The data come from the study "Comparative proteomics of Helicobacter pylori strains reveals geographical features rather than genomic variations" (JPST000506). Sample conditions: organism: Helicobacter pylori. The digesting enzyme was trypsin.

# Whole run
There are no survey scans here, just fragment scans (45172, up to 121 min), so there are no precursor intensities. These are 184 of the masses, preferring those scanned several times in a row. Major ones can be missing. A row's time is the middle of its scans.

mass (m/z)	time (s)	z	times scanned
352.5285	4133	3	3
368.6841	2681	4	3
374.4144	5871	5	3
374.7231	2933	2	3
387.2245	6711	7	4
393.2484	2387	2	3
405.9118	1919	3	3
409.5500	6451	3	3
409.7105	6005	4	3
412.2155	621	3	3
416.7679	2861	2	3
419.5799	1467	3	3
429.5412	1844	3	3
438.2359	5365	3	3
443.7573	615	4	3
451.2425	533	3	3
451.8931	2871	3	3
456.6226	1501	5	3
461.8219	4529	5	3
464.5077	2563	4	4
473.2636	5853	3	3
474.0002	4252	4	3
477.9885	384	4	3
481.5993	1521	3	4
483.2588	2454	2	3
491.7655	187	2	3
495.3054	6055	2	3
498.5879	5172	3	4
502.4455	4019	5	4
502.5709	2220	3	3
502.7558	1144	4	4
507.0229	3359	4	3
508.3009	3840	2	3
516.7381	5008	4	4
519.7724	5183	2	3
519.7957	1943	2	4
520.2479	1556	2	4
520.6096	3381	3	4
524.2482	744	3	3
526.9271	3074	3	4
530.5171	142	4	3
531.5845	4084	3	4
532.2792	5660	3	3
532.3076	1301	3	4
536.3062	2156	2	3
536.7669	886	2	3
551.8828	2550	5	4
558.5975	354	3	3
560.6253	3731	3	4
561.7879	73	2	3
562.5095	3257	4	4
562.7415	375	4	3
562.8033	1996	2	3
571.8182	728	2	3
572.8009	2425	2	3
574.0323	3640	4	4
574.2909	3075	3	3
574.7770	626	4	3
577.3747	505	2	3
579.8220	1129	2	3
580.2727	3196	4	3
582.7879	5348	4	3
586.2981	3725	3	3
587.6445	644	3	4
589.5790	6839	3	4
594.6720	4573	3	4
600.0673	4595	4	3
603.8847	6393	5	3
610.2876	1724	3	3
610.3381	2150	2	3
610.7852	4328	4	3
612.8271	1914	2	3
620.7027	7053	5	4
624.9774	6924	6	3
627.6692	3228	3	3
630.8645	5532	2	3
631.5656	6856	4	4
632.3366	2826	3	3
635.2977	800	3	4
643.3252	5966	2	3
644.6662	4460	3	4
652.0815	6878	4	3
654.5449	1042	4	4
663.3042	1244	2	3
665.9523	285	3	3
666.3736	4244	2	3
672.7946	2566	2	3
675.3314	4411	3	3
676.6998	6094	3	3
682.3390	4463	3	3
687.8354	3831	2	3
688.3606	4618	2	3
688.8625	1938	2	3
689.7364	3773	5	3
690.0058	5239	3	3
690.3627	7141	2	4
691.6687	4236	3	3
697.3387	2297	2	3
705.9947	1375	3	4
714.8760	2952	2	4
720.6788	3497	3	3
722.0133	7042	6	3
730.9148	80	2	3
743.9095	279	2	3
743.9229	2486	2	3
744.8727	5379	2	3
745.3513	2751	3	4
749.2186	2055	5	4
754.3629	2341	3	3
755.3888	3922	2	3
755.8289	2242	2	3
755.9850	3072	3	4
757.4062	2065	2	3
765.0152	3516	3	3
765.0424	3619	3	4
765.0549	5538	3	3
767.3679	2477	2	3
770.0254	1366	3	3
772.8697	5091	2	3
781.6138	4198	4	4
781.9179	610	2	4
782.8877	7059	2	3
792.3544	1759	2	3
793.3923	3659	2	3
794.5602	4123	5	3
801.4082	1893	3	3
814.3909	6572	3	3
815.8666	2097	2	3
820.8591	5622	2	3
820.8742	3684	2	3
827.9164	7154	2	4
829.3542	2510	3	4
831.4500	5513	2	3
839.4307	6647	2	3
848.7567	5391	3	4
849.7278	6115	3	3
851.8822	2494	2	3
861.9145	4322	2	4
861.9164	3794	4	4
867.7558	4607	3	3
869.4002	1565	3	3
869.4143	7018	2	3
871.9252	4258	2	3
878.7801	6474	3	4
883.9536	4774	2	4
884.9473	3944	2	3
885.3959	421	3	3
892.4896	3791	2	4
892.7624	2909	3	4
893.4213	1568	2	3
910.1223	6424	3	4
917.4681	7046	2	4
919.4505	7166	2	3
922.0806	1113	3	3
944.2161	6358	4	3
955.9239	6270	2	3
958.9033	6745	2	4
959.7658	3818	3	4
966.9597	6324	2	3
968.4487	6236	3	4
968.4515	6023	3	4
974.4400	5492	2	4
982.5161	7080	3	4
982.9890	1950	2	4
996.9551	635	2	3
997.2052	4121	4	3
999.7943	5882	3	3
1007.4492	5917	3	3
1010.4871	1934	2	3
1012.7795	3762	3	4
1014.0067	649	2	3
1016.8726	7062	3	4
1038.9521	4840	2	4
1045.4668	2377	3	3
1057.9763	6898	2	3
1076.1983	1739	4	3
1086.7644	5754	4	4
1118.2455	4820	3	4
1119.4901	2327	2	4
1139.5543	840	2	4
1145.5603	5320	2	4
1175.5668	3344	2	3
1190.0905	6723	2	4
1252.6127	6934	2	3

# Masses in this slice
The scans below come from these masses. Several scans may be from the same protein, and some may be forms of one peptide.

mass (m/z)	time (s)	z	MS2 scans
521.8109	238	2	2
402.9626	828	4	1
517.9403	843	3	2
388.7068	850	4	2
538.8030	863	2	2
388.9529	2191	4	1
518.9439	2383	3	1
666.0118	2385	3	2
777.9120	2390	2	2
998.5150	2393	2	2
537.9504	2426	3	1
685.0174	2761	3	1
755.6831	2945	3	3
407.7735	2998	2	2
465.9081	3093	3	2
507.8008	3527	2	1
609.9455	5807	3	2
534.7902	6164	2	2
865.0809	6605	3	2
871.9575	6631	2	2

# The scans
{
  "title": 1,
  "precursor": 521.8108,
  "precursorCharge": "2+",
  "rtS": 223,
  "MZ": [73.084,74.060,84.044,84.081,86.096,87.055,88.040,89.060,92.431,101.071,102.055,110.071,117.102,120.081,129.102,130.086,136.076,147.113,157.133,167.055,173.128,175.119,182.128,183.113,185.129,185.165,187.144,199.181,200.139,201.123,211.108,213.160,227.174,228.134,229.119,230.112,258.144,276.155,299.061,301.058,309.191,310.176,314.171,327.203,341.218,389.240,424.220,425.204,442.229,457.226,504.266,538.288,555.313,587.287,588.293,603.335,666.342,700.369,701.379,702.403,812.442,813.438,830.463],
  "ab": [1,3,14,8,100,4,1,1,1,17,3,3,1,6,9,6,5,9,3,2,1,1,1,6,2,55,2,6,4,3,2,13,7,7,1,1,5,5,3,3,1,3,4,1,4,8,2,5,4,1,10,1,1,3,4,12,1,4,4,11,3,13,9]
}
Candidate sequences: {"LVQVVDIEK": "99%"}
Ions assigned: 84.04 (imm E-H2O), 84.08 (imm K-NH3), 86.10 (imm L/I), 88.04 (imm D), 101.07 (imm Q), 102.06 (imm E), 129.10 (y1-H2O), 130.09 (y1-NH3), 147.11 (y1), 185.17 (a2), 200.14 (internal VQ-CO), 201.12 (internal DI-CO), 213.16 (b2), 228.13 (internal VQ), 229.12 (internal DI), 258.14 (y2-H2O), 276.16 (y2), 314.17 (internal VVD), 327.20 (internal VQV), 341.22 (b3), 389.24 (y3), 442.23 (internal QVVD), 457.23 (internal VDIE), 504.27 (y4), 603.34 (y5), 702.40 (y6), 813.44 (y7-NH3), 830.46 (y7)

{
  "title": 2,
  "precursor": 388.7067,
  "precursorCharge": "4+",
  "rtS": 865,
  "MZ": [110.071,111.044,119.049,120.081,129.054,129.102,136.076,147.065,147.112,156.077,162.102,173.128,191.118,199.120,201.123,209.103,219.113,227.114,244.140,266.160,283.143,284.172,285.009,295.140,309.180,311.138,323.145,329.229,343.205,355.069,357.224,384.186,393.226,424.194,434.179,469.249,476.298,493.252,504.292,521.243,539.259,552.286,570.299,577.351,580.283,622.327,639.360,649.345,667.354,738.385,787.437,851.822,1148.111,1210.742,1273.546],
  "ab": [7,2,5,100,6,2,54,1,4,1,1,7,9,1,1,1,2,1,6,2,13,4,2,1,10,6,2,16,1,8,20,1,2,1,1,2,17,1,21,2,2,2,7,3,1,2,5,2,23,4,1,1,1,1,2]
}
Candidate sequences: {"RSIFYFAPTNAHK": "99%"}
Ions assigned: 110.07 (imm H), 120.08 (imm F), 129.10 (y1-H2O), 136.08 (imm Y), 147.11 (y1), 173.13 (internal SI-CO), 191.12 (internal FA-CO), 201.12 (internal SI), 209.10 (internal AH), 219.11 (internal FA), 227.11 (b2-NH3), 244.14 (b2), 266.16 (y2-H2O), 283.14 (internal FY-CO), 284.17 (y2), 311.14 (internal FY), 323.15 (internal NAH), 329.23 (a3), 357.22 (b3), 384.19 (internal APTN), 424.19 (internal TNAH), 469.25 (y4), 476.30 (a4), 504.29 (b4), 521.24 (internal PTNAH), 552.29 (y5-H2O), 570.30 (y5), 639.36 (a5), 649.35 (b5-H2O), 667.35 (b5), 738.39 (y7)

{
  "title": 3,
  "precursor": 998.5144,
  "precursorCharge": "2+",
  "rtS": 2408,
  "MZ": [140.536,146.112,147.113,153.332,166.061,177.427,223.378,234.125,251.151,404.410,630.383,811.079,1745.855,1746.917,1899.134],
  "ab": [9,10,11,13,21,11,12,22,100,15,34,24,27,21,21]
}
Candidate sequences: {"IHSNQC[+57.0215]VLLADDSPSVLK": "60%"}
Ions assigned: 147.11 (y1), 251.15 (b2), 630.38 (y6), 1745.86 (y16)

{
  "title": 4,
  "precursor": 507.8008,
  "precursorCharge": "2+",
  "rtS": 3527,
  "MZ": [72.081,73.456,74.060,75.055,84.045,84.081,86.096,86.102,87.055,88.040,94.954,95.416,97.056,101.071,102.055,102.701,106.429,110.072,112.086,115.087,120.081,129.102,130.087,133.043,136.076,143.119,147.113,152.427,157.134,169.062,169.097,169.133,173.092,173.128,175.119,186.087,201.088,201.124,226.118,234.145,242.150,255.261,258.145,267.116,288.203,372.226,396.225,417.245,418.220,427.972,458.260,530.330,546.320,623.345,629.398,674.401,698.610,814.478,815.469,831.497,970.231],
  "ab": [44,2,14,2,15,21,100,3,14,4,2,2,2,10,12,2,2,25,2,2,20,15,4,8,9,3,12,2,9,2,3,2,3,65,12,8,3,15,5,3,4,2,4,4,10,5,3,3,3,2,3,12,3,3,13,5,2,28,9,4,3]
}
Candidate sequences: {"SLGQVLEIR": "99%"}
Ions assigned: 72.08 (imm V), 84.05 (imm E-H2O), 86.10 (imm L/I), 101.07 (imm Q), 102.06 (imm E), 112.09 (imm R-NH3), 173.13 (a2), 175.12 (y1), 186.09 (internal GQ), 201.12 (b2), 258.15 (b3), 288.20 (y2), 417.25 (y3), 530.33 (y4), 629.40 (y5), 814.48 (y7)

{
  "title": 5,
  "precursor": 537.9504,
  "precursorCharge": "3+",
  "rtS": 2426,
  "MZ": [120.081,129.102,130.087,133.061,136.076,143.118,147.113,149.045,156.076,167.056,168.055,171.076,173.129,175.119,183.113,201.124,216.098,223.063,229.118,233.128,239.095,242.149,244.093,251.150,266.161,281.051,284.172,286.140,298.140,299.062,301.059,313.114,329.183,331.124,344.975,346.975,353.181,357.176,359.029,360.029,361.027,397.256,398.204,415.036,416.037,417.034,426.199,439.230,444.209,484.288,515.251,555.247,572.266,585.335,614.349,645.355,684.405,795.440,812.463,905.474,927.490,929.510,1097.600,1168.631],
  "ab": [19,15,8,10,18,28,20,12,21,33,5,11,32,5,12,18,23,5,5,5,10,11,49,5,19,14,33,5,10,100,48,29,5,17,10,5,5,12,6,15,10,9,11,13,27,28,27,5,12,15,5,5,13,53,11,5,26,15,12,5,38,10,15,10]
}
Candidate sequences: {"[+57.0215]-ADSLAGIDQVTSLHK": "70%"}
Ions assigned: 129.10 (y1-H2O), 130.09 (y1-NH3), 147.11 (y1), 216.10 (a2), 242.15 (internal LAG), 244.09 (b2), 266.16 (y2-H2O), 284.17 (y2), 286.14 (internal GID), 313.11 (b3-H2O), 329.18 (internal QVT), 331.12 (b3), 357.18 (internal IDQ), 397.26 (y3), 426.20 (b4-H2O), 439.23 (internal TSLH), 444.21 (b4), 484.29 (y4), 515.25 (b5), 572.27 (b6), 585.34 (y5), 684.41 (y6), 795.44 (y7-NH3), 812.46 (y7), 927.49 (y8), 1097.60 (y10), 1168.63 (y11)

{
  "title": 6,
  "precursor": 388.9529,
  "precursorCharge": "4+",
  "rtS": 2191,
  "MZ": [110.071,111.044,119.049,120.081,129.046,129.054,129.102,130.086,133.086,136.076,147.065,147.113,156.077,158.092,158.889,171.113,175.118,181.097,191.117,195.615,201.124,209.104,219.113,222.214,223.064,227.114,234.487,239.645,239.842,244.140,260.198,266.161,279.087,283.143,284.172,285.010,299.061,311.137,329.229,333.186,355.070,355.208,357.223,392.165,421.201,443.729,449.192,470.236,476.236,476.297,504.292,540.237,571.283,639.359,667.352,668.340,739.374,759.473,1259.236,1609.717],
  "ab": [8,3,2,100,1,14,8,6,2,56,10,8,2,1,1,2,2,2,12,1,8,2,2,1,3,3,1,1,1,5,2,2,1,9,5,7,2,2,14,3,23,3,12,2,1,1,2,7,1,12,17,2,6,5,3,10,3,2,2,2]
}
Compared with scan 2, this peptide measures about 0.98 Da heavier. Shared peaks include scan 2's b2, b3, b4, b5, y1 and y2. Shifted by that mass: that scan's y4 to 470.24, y5 to 571.28, y7 to 739.37.
Candidate sequences: {"RSIFYFAPTN[+0.9840]AHK": "99%"}
Ions assigned: 110.07 (imm H), 120.08 (imm F), 129.10 (y1-H2O), 130.09 (y1-NH3), 136.08 (imm Y), 147.11 (y1), 191.12 (internal FA-CO), 201.12 (internal SI), 209.10 (internal AH), 219.11 (internal FA), 227.11 (b2-NH3), 244.14 (b2), 266.16 (y2-H2O), 283.14 (internal FY-CO), 284.17 (y2), 311.14 (internal FY), 329.23 (a3), 355.21 (y3), 357.22 (b3), 443.73 (y8²⁺), 470.24 (y4), 476.30 (a4), 504.29 (b4), 571.28 (y5), 639.36 (a5), 667.35 (b5), 668.34 (y6), 739.37 (y7)

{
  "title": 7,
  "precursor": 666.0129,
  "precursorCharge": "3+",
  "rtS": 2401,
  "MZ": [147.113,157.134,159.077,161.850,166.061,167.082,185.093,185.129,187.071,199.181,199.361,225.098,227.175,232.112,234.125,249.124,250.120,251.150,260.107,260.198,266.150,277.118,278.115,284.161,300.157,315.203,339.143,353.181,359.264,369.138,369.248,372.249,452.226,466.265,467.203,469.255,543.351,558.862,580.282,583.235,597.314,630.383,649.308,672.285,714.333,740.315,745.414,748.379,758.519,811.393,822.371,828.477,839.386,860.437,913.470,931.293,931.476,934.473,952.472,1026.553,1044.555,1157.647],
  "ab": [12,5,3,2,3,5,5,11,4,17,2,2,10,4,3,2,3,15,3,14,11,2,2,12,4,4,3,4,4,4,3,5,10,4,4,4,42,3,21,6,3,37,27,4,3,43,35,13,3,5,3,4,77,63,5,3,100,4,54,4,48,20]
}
Candidate sequences: {"IHSNQC[+57.0215]VLLADDSPSVLK": "99%"}
Ions assigned: 147.11 (y1), 157.13 (internal LA-CO), 159.08 (internal AD-CO), 167.08 (internal SP-H2O), 185.09 (internal SP), 185.13 (internal LA), 187.07 (internal AD), 199.18 (internal LL-CO), 225.10 (internal HS), 227.18 (internal LL), 232.11 (internal C[+57.0215]V-CO), 251.15 (b2), 260.11 (internal C[+57.0215]V), 260.20 (y2), 266.15 (internal PSV-H2O), 284.16 (internal PSV), 300.16 (internal LAD), 339.14 (internal HSN), 359.26 (y3), 452.23 (b4), 467.20 (internal HSNQ), 543.35 (y5), 580.28 (b5), 630.38 (y6), 740.32 (b6), 745.41 (y7), 811.39 (a7), 839.39 (b7), 860.44 (y8), 913.47 (y9-H2O), 931.48 (y9), 952.47 (b8), 1026.55 (y10-H2O), 1044.56 (y10), 1157.65 (y11)

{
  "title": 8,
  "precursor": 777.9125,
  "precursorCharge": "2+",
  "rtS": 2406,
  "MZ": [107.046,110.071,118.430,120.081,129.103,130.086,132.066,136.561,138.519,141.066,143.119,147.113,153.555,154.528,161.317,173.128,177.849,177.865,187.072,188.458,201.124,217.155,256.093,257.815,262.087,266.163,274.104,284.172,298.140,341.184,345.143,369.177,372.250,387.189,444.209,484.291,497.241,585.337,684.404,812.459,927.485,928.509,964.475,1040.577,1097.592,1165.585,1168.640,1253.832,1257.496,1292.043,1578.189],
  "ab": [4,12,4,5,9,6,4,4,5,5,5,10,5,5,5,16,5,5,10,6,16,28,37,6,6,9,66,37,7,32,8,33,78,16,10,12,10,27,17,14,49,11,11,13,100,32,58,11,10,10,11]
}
Candidate sequences: {"ADSLAGIDQVTSLHK": "99%"}
Ions assigned: 110.07 (imm H), 129.10 (y1-H2O), 130.09 (y1-NH3), 147.11 (y1), 173.13 (internal SL-CO), 187.07 (b2), 201.12 (internal SL), 256.09 (b3-H2O), 266.16 (y2-H2O), 274.10 (b3), 284.17 (y2), 369.18 (b4-H2O), 387.19 (b4), 444.21 (internal DQVT), 484.29 (y4), 497.24 (b6-H2O), 585.34 (y5), 684.40 (y6), 812.46 (y7), 927.49 (y8), 1040.58 (y9), 1097.59 (y10), 1168.64 (y11)

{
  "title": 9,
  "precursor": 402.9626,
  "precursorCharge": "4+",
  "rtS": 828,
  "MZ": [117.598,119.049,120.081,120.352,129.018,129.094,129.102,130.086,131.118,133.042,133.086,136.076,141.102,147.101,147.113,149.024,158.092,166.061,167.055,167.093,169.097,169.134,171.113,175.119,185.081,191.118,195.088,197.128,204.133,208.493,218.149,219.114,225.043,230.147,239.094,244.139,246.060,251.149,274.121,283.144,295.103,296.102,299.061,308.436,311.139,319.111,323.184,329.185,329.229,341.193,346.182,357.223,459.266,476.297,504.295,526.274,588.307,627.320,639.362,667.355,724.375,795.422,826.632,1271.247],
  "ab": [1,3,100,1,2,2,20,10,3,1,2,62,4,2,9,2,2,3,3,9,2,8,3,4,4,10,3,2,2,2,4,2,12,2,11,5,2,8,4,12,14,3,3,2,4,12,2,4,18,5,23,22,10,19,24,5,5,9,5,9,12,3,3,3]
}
Relative to scan 2, the neutral mass is about 57.02 Da heavier. Recurring here: scan 2's b2, b3, b4, b5 and y1. Moved by the same mass: that scan's y2 to 341.19, y4 to 526.27, y5 to 627.32, y7 to 795.42.
Candidate sequences: {"RSIFYFAPTNAH[+57.0215]K": "75%"}
Ions assigned: 120.08 (imm F), 129.10 (y1-H2O), 130.09 (y1-NH3), 136.08 (imm Y), 141.10 (internal AP-CO), 147.11 (y1), 169.10 (internal AP), 191.12 (internal FA-CO), 219.11 (internal FA), 244.14 (b2), 283.14 (internal FY-CO), 311.14 (internal FY), 323.18 (y2-H2O), 329.23 (a3), 341.19 (y2), 357.22 (b3), 476.30 (a4), 504.30 (b4), 526.27 (y4), 627.32 (y5), 639.36 (a5), 667.36 (b5), 724.38 (y6), 795.42 (y7)

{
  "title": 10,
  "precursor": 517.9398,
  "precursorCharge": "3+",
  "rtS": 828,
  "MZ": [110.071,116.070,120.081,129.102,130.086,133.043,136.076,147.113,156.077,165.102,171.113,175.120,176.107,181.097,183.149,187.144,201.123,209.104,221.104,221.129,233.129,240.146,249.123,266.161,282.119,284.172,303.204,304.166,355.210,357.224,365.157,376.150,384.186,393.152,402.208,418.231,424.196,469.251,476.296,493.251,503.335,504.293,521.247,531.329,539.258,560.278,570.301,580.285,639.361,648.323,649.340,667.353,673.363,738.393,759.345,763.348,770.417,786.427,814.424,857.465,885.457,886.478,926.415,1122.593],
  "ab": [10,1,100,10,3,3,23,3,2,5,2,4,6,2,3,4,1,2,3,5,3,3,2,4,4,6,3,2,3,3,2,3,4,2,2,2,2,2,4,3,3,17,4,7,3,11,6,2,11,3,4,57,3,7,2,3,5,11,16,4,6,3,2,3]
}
The same neutral mass as scan 2, at another charge. Shared peaks include scan 2's b3, b4, b5, y1, y2, y4, y5 and y7.
Candidate sequences: {"RSIFYFAPTNAHK": "99%"}
Ions assigned: 110.07 (imm H), 120.08 (imm F), 129.10 (y1-H2O), 130.09 (y1-NH3), 136.08 (imm Y), 147.11 (y1), 201.12 (internal SI), 209.10 (internal AH), 266.16 (y2-H2O), 284.17 (y2), 355.21 (y3), 357.22 (b3), 384.19 (internal APTN), 424.20 (internal TNAH), 469.25 (y4), 476.30 (a4), 504.29 (b4), 521.25 (internal PTNAH), 570.30 (y5), 639.36 (a5), 649.34 (b5-H2O), 667.35 (b5), 738.39 (y7), 786.43 (a6), 814.42 (b6), 857.47 (a7), 885.46 (b7)

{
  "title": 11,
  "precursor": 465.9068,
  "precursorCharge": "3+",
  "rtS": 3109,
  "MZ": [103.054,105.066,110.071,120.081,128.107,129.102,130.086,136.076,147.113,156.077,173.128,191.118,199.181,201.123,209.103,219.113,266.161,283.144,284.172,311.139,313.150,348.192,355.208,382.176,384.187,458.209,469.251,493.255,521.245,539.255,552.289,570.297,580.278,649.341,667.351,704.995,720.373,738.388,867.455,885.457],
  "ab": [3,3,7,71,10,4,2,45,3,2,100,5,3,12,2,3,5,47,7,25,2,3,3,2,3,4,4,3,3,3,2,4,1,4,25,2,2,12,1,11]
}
Relative to scan 10, the neutral mass is about 156.10 Da lighter. Shared peaks include scan 10's y1, y2, y3, y4, y5 and y7. Shifted by that mass: scan 10's b3 to 201.12 (b2 here), b4 to 348.19 (b3 here).
Candidate sequences: {"SIFYFAPTNAHK": "99%"}
Ions assigned: 110.07 (imm H), 120.08 (imm F), 129.10 (y1-H2O), 130.09 (y1-NH3), 136.08 (imm Y), 147.11 (y1), 173.13 (a2), 191.12 (internal FA-CO), 201.12 (b2), 209.10 (internal AH), 219.11 (internal FA), 266.16 (y2-H2O), 283.14 (internal FY-CO), 284.17 (y2), 311.14 (internal FY), 313.15 (internal PTN), 348.19 (b3), 355.21 (y3), 382.18 (internal YFA), 384.19 (internal APTN), 458.21 (internal FYF), 469.25 (y4), 521.25 (internal PTNAH), 552.29 (y5-H2O), 570.30 (y5), 649.34 (y6-H2O), 667.35 (y6), 720.37 (y7-H2O), 738.39 (y7), 885.46 (y8)

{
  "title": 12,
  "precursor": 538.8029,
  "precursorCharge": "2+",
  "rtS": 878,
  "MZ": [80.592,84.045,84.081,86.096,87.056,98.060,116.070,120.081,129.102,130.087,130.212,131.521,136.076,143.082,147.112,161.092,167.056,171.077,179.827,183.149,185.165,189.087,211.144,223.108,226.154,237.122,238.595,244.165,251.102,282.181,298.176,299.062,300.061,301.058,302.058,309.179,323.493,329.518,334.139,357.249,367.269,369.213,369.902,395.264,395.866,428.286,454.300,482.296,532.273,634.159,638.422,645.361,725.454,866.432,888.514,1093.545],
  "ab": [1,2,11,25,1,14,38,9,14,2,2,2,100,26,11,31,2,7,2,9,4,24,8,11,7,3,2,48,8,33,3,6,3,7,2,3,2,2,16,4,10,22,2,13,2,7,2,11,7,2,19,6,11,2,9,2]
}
Candidate sequences: {"STYSPIAIPK": "99%"}
Ions assigned: 84.08 (imm K-NH3), 86.10 (imm L/I), 129.10 (y1-H2O), 130.09 (y1-NH3), 136.08 (imm Y), 147.11 (y1), 161.09 (a2), 171.08 (b2-H2O), 183.15 (internal PI-CO), 189.09 (b2), 211.14 (internal PI), 223.11 (internal YS-CO), 226.15 (y2-H2O), 244.17 (y2), 251.10 (internal YS), 282.18 (internal PIA), 298.18 (internal SPI), 334.14 (b3-H2O), 357.25 (y3), 369.21 (internal SPIA), 395.26 (internal PIAI), 428.29 (y4), 638.42 (y6), 725.45 (y7), 888.51 (y8)

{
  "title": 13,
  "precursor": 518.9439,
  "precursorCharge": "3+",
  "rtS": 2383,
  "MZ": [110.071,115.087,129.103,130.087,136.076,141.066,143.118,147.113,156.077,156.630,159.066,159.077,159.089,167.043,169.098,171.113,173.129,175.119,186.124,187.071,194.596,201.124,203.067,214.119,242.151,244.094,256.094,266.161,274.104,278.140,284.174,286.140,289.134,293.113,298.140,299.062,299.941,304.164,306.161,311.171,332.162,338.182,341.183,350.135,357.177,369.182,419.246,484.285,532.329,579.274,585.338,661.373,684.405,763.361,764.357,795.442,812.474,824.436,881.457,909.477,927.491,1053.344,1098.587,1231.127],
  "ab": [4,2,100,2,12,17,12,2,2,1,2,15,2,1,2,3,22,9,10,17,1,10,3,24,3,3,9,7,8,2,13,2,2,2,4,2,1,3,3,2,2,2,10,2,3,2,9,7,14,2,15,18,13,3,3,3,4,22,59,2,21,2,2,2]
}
Same neutral mass as scan 8, in a different charge state and at about the same time. Recurring here: that scan's b2, b3, y1, y2, y4, y5, y6 and y8.
Candidate sequences: {"ADSLAGIDQVTSLHK": "99%"}
Ions assigned: 110.07 (imm H), 129.10 (y1-H2O), 130.09 (y1-NH3), 147.11 (y1), 159.08 (a2), 187.07 (b2), 242.15 (internal LAG), 256.09 (b3-H2O), 266.16 (y2-H2O), 274.10 (b3), 284.17 (y2), 286.14 (internal GID), 338.18 (internal SLH), 357.18 (internal IDQ), 369.18 (b4-H2O), 484.29 (y4), 585.34 (y5), 684.41 (y6), 795.44 (y7-NH3), 909.48 (y8-H2O), 927.49 (y8)

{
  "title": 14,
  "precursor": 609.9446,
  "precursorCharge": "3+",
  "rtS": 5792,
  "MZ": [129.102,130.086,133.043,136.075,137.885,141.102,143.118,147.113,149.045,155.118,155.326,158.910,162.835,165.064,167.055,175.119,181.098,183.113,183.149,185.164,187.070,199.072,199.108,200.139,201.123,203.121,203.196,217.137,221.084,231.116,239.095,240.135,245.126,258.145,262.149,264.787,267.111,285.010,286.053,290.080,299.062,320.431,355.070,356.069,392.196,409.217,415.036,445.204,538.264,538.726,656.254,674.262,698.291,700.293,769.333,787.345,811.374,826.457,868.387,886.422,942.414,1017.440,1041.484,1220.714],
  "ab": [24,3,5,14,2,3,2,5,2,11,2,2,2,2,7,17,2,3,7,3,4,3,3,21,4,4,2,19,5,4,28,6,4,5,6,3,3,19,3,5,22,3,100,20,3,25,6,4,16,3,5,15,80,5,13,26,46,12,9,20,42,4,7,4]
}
Candidate sequences: {"EKGEDDIVMIC[+57.0215]EFSR": "99%"}
Ions assigned: 133.04 (imm C(cam)), 175.12 (y1), 187.07 (internal GE), 203.12 (internal VM-CO), 231.12 (internal VM), 240.14 (b2-H2O), 245.13 (y2-NH3), 258.15 (b2), 262.15 (y2), 290.08 (internal C[+57.0215]E), 392.20 (y3-NH3), 409.22 (y3), 538.26 (y4), 656.25 (b6-H2O), 674.26 (b6), 698.29 (y5), 769.33 (b7-H2O), 787.35 (b7), 811.37 (y6), 886.42 (b8), 942.41 (y7), 1041.48 (y8)

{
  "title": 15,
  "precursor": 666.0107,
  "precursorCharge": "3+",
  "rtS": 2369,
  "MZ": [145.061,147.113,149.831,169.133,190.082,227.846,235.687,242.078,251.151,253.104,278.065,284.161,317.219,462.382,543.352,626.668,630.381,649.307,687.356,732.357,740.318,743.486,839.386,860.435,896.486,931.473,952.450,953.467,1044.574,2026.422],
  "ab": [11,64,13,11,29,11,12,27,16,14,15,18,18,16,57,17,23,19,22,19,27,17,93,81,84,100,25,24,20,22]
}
Same precursor as scan 7. The peaks in common include scan 7's b6, b7, y1, y5, y6, y8, y9 and y10.
Candidate sequences: {"IHSNQC[+57.0215]VLLADDSPSVLK": "99%"}
Ions assigned: 147.11 (y1), 251.15 (b2), 284.16 (internal PSV), 543.35 (y5), 630.38 (y6), 740.32 (b6), 839.39 (b7), 860.44 (y8), 931.47 (y9), 1044.57 (y10)

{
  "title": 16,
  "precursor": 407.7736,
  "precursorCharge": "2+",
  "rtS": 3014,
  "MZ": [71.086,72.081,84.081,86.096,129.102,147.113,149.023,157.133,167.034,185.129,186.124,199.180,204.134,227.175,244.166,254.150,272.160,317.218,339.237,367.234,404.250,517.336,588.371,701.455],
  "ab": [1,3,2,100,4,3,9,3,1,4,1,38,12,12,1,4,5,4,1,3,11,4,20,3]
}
Candidate sequences: {"LLALSLGK": "99%"}
Ions assigned: 84.08 (imm K-NH3), 86.10 (imm L/I), 129.10 (y1-H2O), 147.11 (y1), 157.13 (internal LA-CO), 185.13 (internal LA), 186.12 (y2-H2O), 199.18 (a2), 204.13 (y2), 227.18 (b2), 254.15 (internal ALS-H2O), 272.16 (internal ALS), 317.22 (y3), 404.25 (y4), 517.34 (y5), 588.37 (y6), 701.46 (y7)

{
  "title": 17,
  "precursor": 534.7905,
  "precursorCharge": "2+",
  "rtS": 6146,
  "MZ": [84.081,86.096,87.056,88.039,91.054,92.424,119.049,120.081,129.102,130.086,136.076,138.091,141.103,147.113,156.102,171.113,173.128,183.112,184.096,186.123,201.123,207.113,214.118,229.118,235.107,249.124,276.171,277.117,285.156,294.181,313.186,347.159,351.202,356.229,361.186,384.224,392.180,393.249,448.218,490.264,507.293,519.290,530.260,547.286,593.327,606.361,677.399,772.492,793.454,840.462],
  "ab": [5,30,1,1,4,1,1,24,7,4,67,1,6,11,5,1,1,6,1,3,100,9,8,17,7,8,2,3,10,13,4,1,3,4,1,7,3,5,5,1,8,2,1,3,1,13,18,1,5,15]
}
Candidate sequences: {"DLYAVNVFK": "99%"}
Ions assigned: 84.08 (imm K-NH3), 86.10 (imm L/I), 87.06 (imm N), 88.04 (a1), 120.08 (imm F), 129.10 (y1-H2O), 130.09 (y1-NH3), 136.08 (imm Y), 147.11 (y1), 171.11 (internal AV), 186.12 (internal VN-CO), 201.12 (a2), 207.11 (internal YA-CO), 214.12 (internal VN), 229.12 (b2), 235.11 (internal YA), 276.17 (y2-H2O), 285.16 (internal AVN), 294.18 (y2), 313.19 (internal VNV), 361.19 (internal NVF), 384.22 (internal AVNV), 392.18 (b3), 393.25 (y3), 448.22 (internal YAVN), 490.26 (y4-NH3), 507.29 (y4), 606.36 (y5), 677.40 (y6), 840.46 (y7)

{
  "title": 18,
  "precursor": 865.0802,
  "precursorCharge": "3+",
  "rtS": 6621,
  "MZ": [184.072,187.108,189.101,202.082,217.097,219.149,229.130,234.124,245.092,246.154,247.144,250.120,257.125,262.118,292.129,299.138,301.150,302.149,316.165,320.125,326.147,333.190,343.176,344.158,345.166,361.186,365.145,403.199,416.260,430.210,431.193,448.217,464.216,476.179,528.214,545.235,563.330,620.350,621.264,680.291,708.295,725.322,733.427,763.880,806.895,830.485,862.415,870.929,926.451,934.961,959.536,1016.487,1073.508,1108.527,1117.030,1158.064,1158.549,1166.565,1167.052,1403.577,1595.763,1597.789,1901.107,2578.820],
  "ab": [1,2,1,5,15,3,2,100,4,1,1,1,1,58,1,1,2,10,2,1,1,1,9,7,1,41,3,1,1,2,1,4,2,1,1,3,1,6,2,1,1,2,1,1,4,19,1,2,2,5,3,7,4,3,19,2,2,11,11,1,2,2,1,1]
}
Candidate sequences: {"NFVSNYQQSSC[+57.0215]YREPLGFGIAR": "99%"}
Ions assigned: 184.07 (internal SN-H2O), 187.11 (internal VS), 202.08 (internal SN), 219.15 (internal FV-CO), 229.13 (y2-NH3), 234.12 (a2), 245.09 (b2-NH3), 246.15 (y2), 247.14 (internal FV), 257.13 (internal QQ), 262.12 (b2), 292.13 (internal YQ), 301.15 (internal VSN), 333.19 (a3), 343.18 (b3-H2O), 344.16 (b3-NH3), 361.19 (b3), 365.15 (internal SNY), 416.26 (y4), 430.21 (b4-H2O), 431.19 (b4-NH3), 448.22 (b4), 464.22 (internal VSNY), 545.24 (b5-NH3), 563.33 (y5), 620.35 (y6), 708.30 (b6-NH3), 725.32 (b6), 733.43 (y7), 806.90 (y14²⁺), 830.49 (y8), 862.42 (y15-NH3²⁺), 870.93 (y15²⁺), 926.45 (y16-NH3²⁺), 934.96 (y16²⁺), 959.54 (y9), 1016.49 (y17²⁺), 1073.51 (y18²⁺), 1108.53 (y19-NH3²⁺), 1117.03 (y19²⁺), 1166.57 (y20²⁺), 1595.76 (y14-NH3)

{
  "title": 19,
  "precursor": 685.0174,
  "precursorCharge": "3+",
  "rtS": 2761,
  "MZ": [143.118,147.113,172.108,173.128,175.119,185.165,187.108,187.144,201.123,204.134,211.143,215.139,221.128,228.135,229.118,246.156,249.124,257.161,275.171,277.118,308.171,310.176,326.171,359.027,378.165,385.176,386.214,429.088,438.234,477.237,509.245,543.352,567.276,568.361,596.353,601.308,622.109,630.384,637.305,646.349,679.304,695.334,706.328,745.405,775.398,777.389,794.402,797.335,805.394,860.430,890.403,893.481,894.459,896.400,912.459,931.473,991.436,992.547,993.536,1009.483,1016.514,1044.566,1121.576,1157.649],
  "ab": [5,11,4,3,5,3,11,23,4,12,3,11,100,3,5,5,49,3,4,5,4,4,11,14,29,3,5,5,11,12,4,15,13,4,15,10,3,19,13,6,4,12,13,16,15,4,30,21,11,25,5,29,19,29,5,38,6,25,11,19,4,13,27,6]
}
Against scan 7, this peptide measures about 57.01 Da heavier. Recurring here: that scan's y1, y5, y6, y7, y8, y9, y10 and y11. Moved by the same mass: that scan's b2 to 308.17, b4 to 509.25, b5 to 637.31, b6 to 797.34, b7 to 896.40.
Candidate sequences: {"[+57.0215]-IHSNQC[+57.0215]VLLADDSPSVLK": "60%", "IH[+57.0215]SNQC[+57.0215]VLLADDSPSVLK": "15%"}
Ions assigned (top candidate): 143.12 (a1), 147.11 (y1), 215.14 (y4-NH3²⁺), 308.17 (b2), 509.25 (b4), 543.35 (y5), 630.38 (y6), 637.31 (b5), 745.41 (y7), 797.34 (b6), 860.43 (y8), 896.40 (b7), 931.47 (y9), 1009.48 (b8), 1044.57 (y10), 1157.65 (y11)

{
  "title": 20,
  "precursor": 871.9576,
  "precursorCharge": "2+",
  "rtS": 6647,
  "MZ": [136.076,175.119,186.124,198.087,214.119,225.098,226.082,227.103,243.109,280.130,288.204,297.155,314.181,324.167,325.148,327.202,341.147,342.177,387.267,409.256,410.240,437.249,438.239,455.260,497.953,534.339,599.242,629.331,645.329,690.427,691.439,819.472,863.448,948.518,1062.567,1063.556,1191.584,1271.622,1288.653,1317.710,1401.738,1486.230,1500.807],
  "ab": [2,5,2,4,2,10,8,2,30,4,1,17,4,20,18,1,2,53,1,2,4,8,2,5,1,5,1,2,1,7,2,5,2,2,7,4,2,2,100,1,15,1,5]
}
Candidate sequences: {"QNVLPENEEGVFVIR": "99%"}
Ions assigned: 175.12 (y1), 186.12 (internal NV-CO), 214.12 (internal NV), 225.10 (b2-H2O), 226.08 (b2-NH3), 227.10 (internal PE), 243.11 (b2), 288.20 (y2), 314.18 (a3), 324.17 (b3-H2O), 325.15 (b3-NH3), 327.20 (internal NVL), 341.15 (internal PEN), 342.18 (b3), 387.27 (y3), 410.24 (y7²⁺), 437.25 (b4-H2O), 438.24 (b4-NH3), 455.26 (b4), 534.34 (y4), 690.43 (y6), 819.47 (y7), 863.45 (parent-NH3²⁺), 948.52 (y8), 1062.57 (y9), 1271.62 (y11-NH3), 1288.65 (y11), 1401.74 (y12), 1500.81 (y13)

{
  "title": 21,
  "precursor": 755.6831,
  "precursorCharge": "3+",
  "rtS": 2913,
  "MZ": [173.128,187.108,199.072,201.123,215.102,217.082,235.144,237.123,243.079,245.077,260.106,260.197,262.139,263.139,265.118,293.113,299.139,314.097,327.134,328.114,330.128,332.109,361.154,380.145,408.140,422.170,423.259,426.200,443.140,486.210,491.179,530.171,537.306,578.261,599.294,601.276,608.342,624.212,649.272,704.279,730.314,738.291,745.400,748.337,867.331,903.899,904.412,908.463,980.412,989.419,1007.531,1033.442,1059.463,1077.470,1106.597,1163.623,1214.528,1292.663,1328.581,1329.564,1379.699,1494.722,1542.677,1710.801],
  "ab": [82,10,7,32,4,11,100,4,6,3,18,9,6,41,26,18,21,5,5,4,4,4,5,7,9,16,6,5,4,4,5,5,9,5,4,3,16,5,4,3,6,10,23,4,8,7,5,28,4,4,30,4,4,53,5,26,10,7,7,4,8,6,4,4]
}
Candidate sequences: {"VYYEDTDSEGVVYHANYLK": "99%"}
Ions assigned: 199.07 (internal DT-H2O), 217.08 (internal DT), 235.14 (a2), 245.08 (internal ED), 260.20 (y2), 263.14 (b2), 265.12 (internal YE-CO), 293.11 (internal YE), 299.14 (internal YY-CO), 314.10 (internal DTD-H2O), 327.13 (internal YY), 332.11 (internal DTD), 408.14 (internal YED), 423.26 (y3), 426.20 (b3), 486.21 (internal YHAN), 537.31 (y4), 608.34 (y5), 745.40 (y6), 908.46 (y7), 1007.53 (y8), 1106.60 (y9), 1163.62 (y10), 1292.66 (y11), 1379.70 (y12), 1494.72 (y13), 1710.80 (y15)
Further peaks fit a co-eluting peptide: SIMQTYDVNHPLEC[+57.0215]GVC[+57.0215]DK, charge 3, m/z 756.00; its peaks: 201.12 (b2), 262.14 (y2), 422.17 (y3), 578.26 (y5), 738.29 (y6), 867.33 (y7), 980.41 (y8), 1077.47 (y9), 1214.53 (y10), 1328.58 (y11), 1542.68 (y13)

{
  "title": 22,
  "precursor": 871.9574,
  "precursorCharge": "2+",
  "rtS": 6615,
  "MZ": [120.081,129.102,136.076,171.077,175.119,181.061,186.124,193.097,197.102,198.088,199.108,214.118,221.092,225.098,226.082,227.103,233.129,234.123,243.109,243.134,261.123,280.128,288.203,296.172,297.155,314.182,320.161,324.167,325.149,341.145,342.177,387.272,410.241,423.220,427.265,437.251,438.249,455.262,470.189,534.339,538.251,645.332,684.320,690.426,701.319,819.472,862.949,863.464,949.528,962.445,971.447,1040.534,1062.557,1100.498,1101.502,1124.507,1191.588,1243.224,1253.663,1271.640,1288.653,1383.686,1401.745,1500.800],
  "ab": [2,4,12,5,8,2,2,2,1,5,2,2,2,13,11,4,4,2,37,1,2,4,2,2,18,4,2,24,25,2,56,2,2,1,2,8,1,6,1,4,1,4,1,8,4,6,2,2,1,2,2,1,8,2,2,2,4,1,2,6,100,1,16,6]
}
The same precursor as scan 20. Shared peaks include scan 20's y4, y6, y7, y7²⁺, y9, y11, y12 and y13.
Candidate sequences: {"QNVLPENEEGVFVIR": "99%"}
Ions assigned: 120.08 (imm F), 175.12 (y1), 186.12 (internal NV-CO), 199.11 (internal PE-CO), 214.12 (internal NV), 225.10 (b2-H2O), 226.08 (b2-NH3), 227.10 (internal PE), 243.11 (b2), 288.20 (y2), 314.18 (a3), 324.17 (b3-H2O), 325.15 (b3-NH3), 341.15 (internal PEN), 342.18 (b3), 387.27 (y3), 410.24 (y7²⁺), 427.27 (a4), 437.25 (b4-H2O), 455.26 (b4), 470.19 (internal PENE), 534.34 (y4), 690.43 (y6), 819.47 (y7), 862.95 (parent-H2O²⁺), 1062.56 (y9), 1191.59 (y10), 1271.64 (y11-NH3), 1288.65 (y11), 1401.75 (y12), 1500.80 (y13)

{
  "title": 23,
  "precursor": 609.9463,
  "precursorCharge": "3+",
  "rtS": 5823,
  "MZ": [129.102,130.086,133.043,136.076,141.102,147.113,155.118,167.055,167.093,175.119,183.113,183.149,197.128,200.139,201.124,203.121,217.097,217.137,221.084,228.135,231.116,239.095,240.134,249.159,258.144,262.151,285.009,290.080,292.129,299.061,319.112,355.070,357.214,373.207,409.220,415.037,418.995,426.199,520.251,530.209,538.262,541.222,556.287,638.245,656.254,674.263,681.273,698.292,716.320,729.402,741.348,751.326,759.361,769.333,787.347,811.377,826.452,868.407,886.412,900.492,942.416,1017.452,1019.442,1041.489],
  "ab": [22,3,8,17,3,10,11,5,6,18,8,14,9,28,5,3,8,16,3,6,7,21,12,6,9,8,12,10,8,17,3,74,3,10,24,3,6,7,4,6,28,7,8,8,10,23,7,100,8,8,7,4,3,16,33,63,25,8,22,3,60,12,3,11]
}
Same precursor as scan 14. Recurring here: that scan's y1, y2, y3, y4, y5, y6, y7 and y8.
Candidate sequences: {"EKGEDDIVMIC[+57.0215]EFSR": "99%"}
Ions assigned: 133.04 (imm C(cam)), 175.12 (y1), 203.12 (internal VM-CO), 231.12 (internal VM), 240.13 (b2-H2O), 258.14 (b2), 262.15 (y2), 290.08 (internal C[+57.0215]E), 409.22 (y3), 426.20 (b4-H2O), 520.25 (y4-H2O), 538.26 (y4), 541.22 (b5-H2O), 656.25 (b6-H2O), 674.26 (b6), 681.27 (y5-NH3), 698.29 (y5), 769.33 (b7-H2O), 787.35 (b7), 811.38 (y6), 868.41 (b8-H2O), 886.41 (b8), 942.42 (y7), 1017.45 (b9), 1041.49 (y8)

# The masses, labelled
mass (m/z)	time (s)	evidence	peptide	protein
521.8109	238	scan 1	LVQVVDIEK	cheV1
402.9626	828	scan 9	RSIFYFAPTNAH[+57.0215]K (uncertain)	HP0268 domain-containing protein (A0A024C420), if the peptide is right
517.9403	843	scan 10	RSIFYFAPTNAHK	HP0268 domain-containing protein (A0A024C420)
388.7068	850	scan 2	RSIFYFAPTNAHK	HP0268 domain-containing protein (A0A024C420)
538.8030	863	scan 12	STYSPIAIPK	ybgC
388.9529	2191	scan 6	RSIFYFAPTN[+0.9840]AHK	HP0268 domain-containing protein (A0A024C420)
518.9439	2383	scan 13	ADSLAGIDQVTSLHK	cheV1
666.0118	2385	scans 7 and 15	IHSNQC[+57.0215]VLLADDSPSVLK	cheV1
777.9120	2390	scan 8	ADSLAGIDQVTSLHK	cheV1
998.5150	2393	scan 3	IHSNQC[+57.0215]VLLADDSPSVLK (uncertain)	cheV1, if the peptide is right
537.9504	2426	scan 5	[+57.0215]-ADSLAGIDQVTSLHK (uncertain)	cheV1, if the peptide is right
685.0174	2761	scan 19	[+57.0215]-IHSNQC[+57.0215]VLLADDSPSVLK (uncertain)	cheV1, if the peptide is right
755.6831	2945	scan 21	VYYEDTDSEGVVYHANYLK	ybgC
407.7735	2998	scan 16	LLALSLGK	dapD
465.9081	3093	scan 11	SIFYFAPTNAHK	HP0268 domain-containing protein (A0A024C420)
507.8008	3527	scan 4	SLGQVLEIR	ybgC
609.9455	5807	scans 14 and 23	EKGEDDIVMIC[+57.0215]EFSR	cheV1
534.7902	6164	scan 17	DLYAVNVFK	cheV1
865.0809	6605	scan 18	NFVSNYQQSSC[+57.0215]YREPLGFGIAR	a variant or close relative of dapD
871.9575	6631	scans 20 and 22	QNVLPENEEGVFVIR	ybgC

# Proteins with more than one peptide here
- Scans 1, 7, 8, 13, 14, 15, 17 and 23: 5 peptides of Chemotaxis protein CheV1 (cheV1, O24864). These scans cover residues 2-16, 32-40, 101-115, 162-170 and 193-210 of its 321 residues. Scans 3, 5 and 19 may belong here too.
- Scans 2, 6, 10 and 11: 2 peptides of HP0268 domain-containing protein (B0X56_02555, A0A024C420). These scans cover residues 31-43 of its 80 residues. Scan 9 may belong here too.
- Scans 4, 12, 20, 21 and 22: 4 peptides of Acyl-CoA thioesterase YbgC (ybgC, P94842). These scans cover residues 5-23, 36-50, 61-69 and 115-124 of its 133 residues.
- Scans 16 and 18: 2 peptides of 2,3,4,5-tetrahydropyridine-2,6-dicarboxylate N-succinyltransferase (dapD, O25343) or of its close relatives.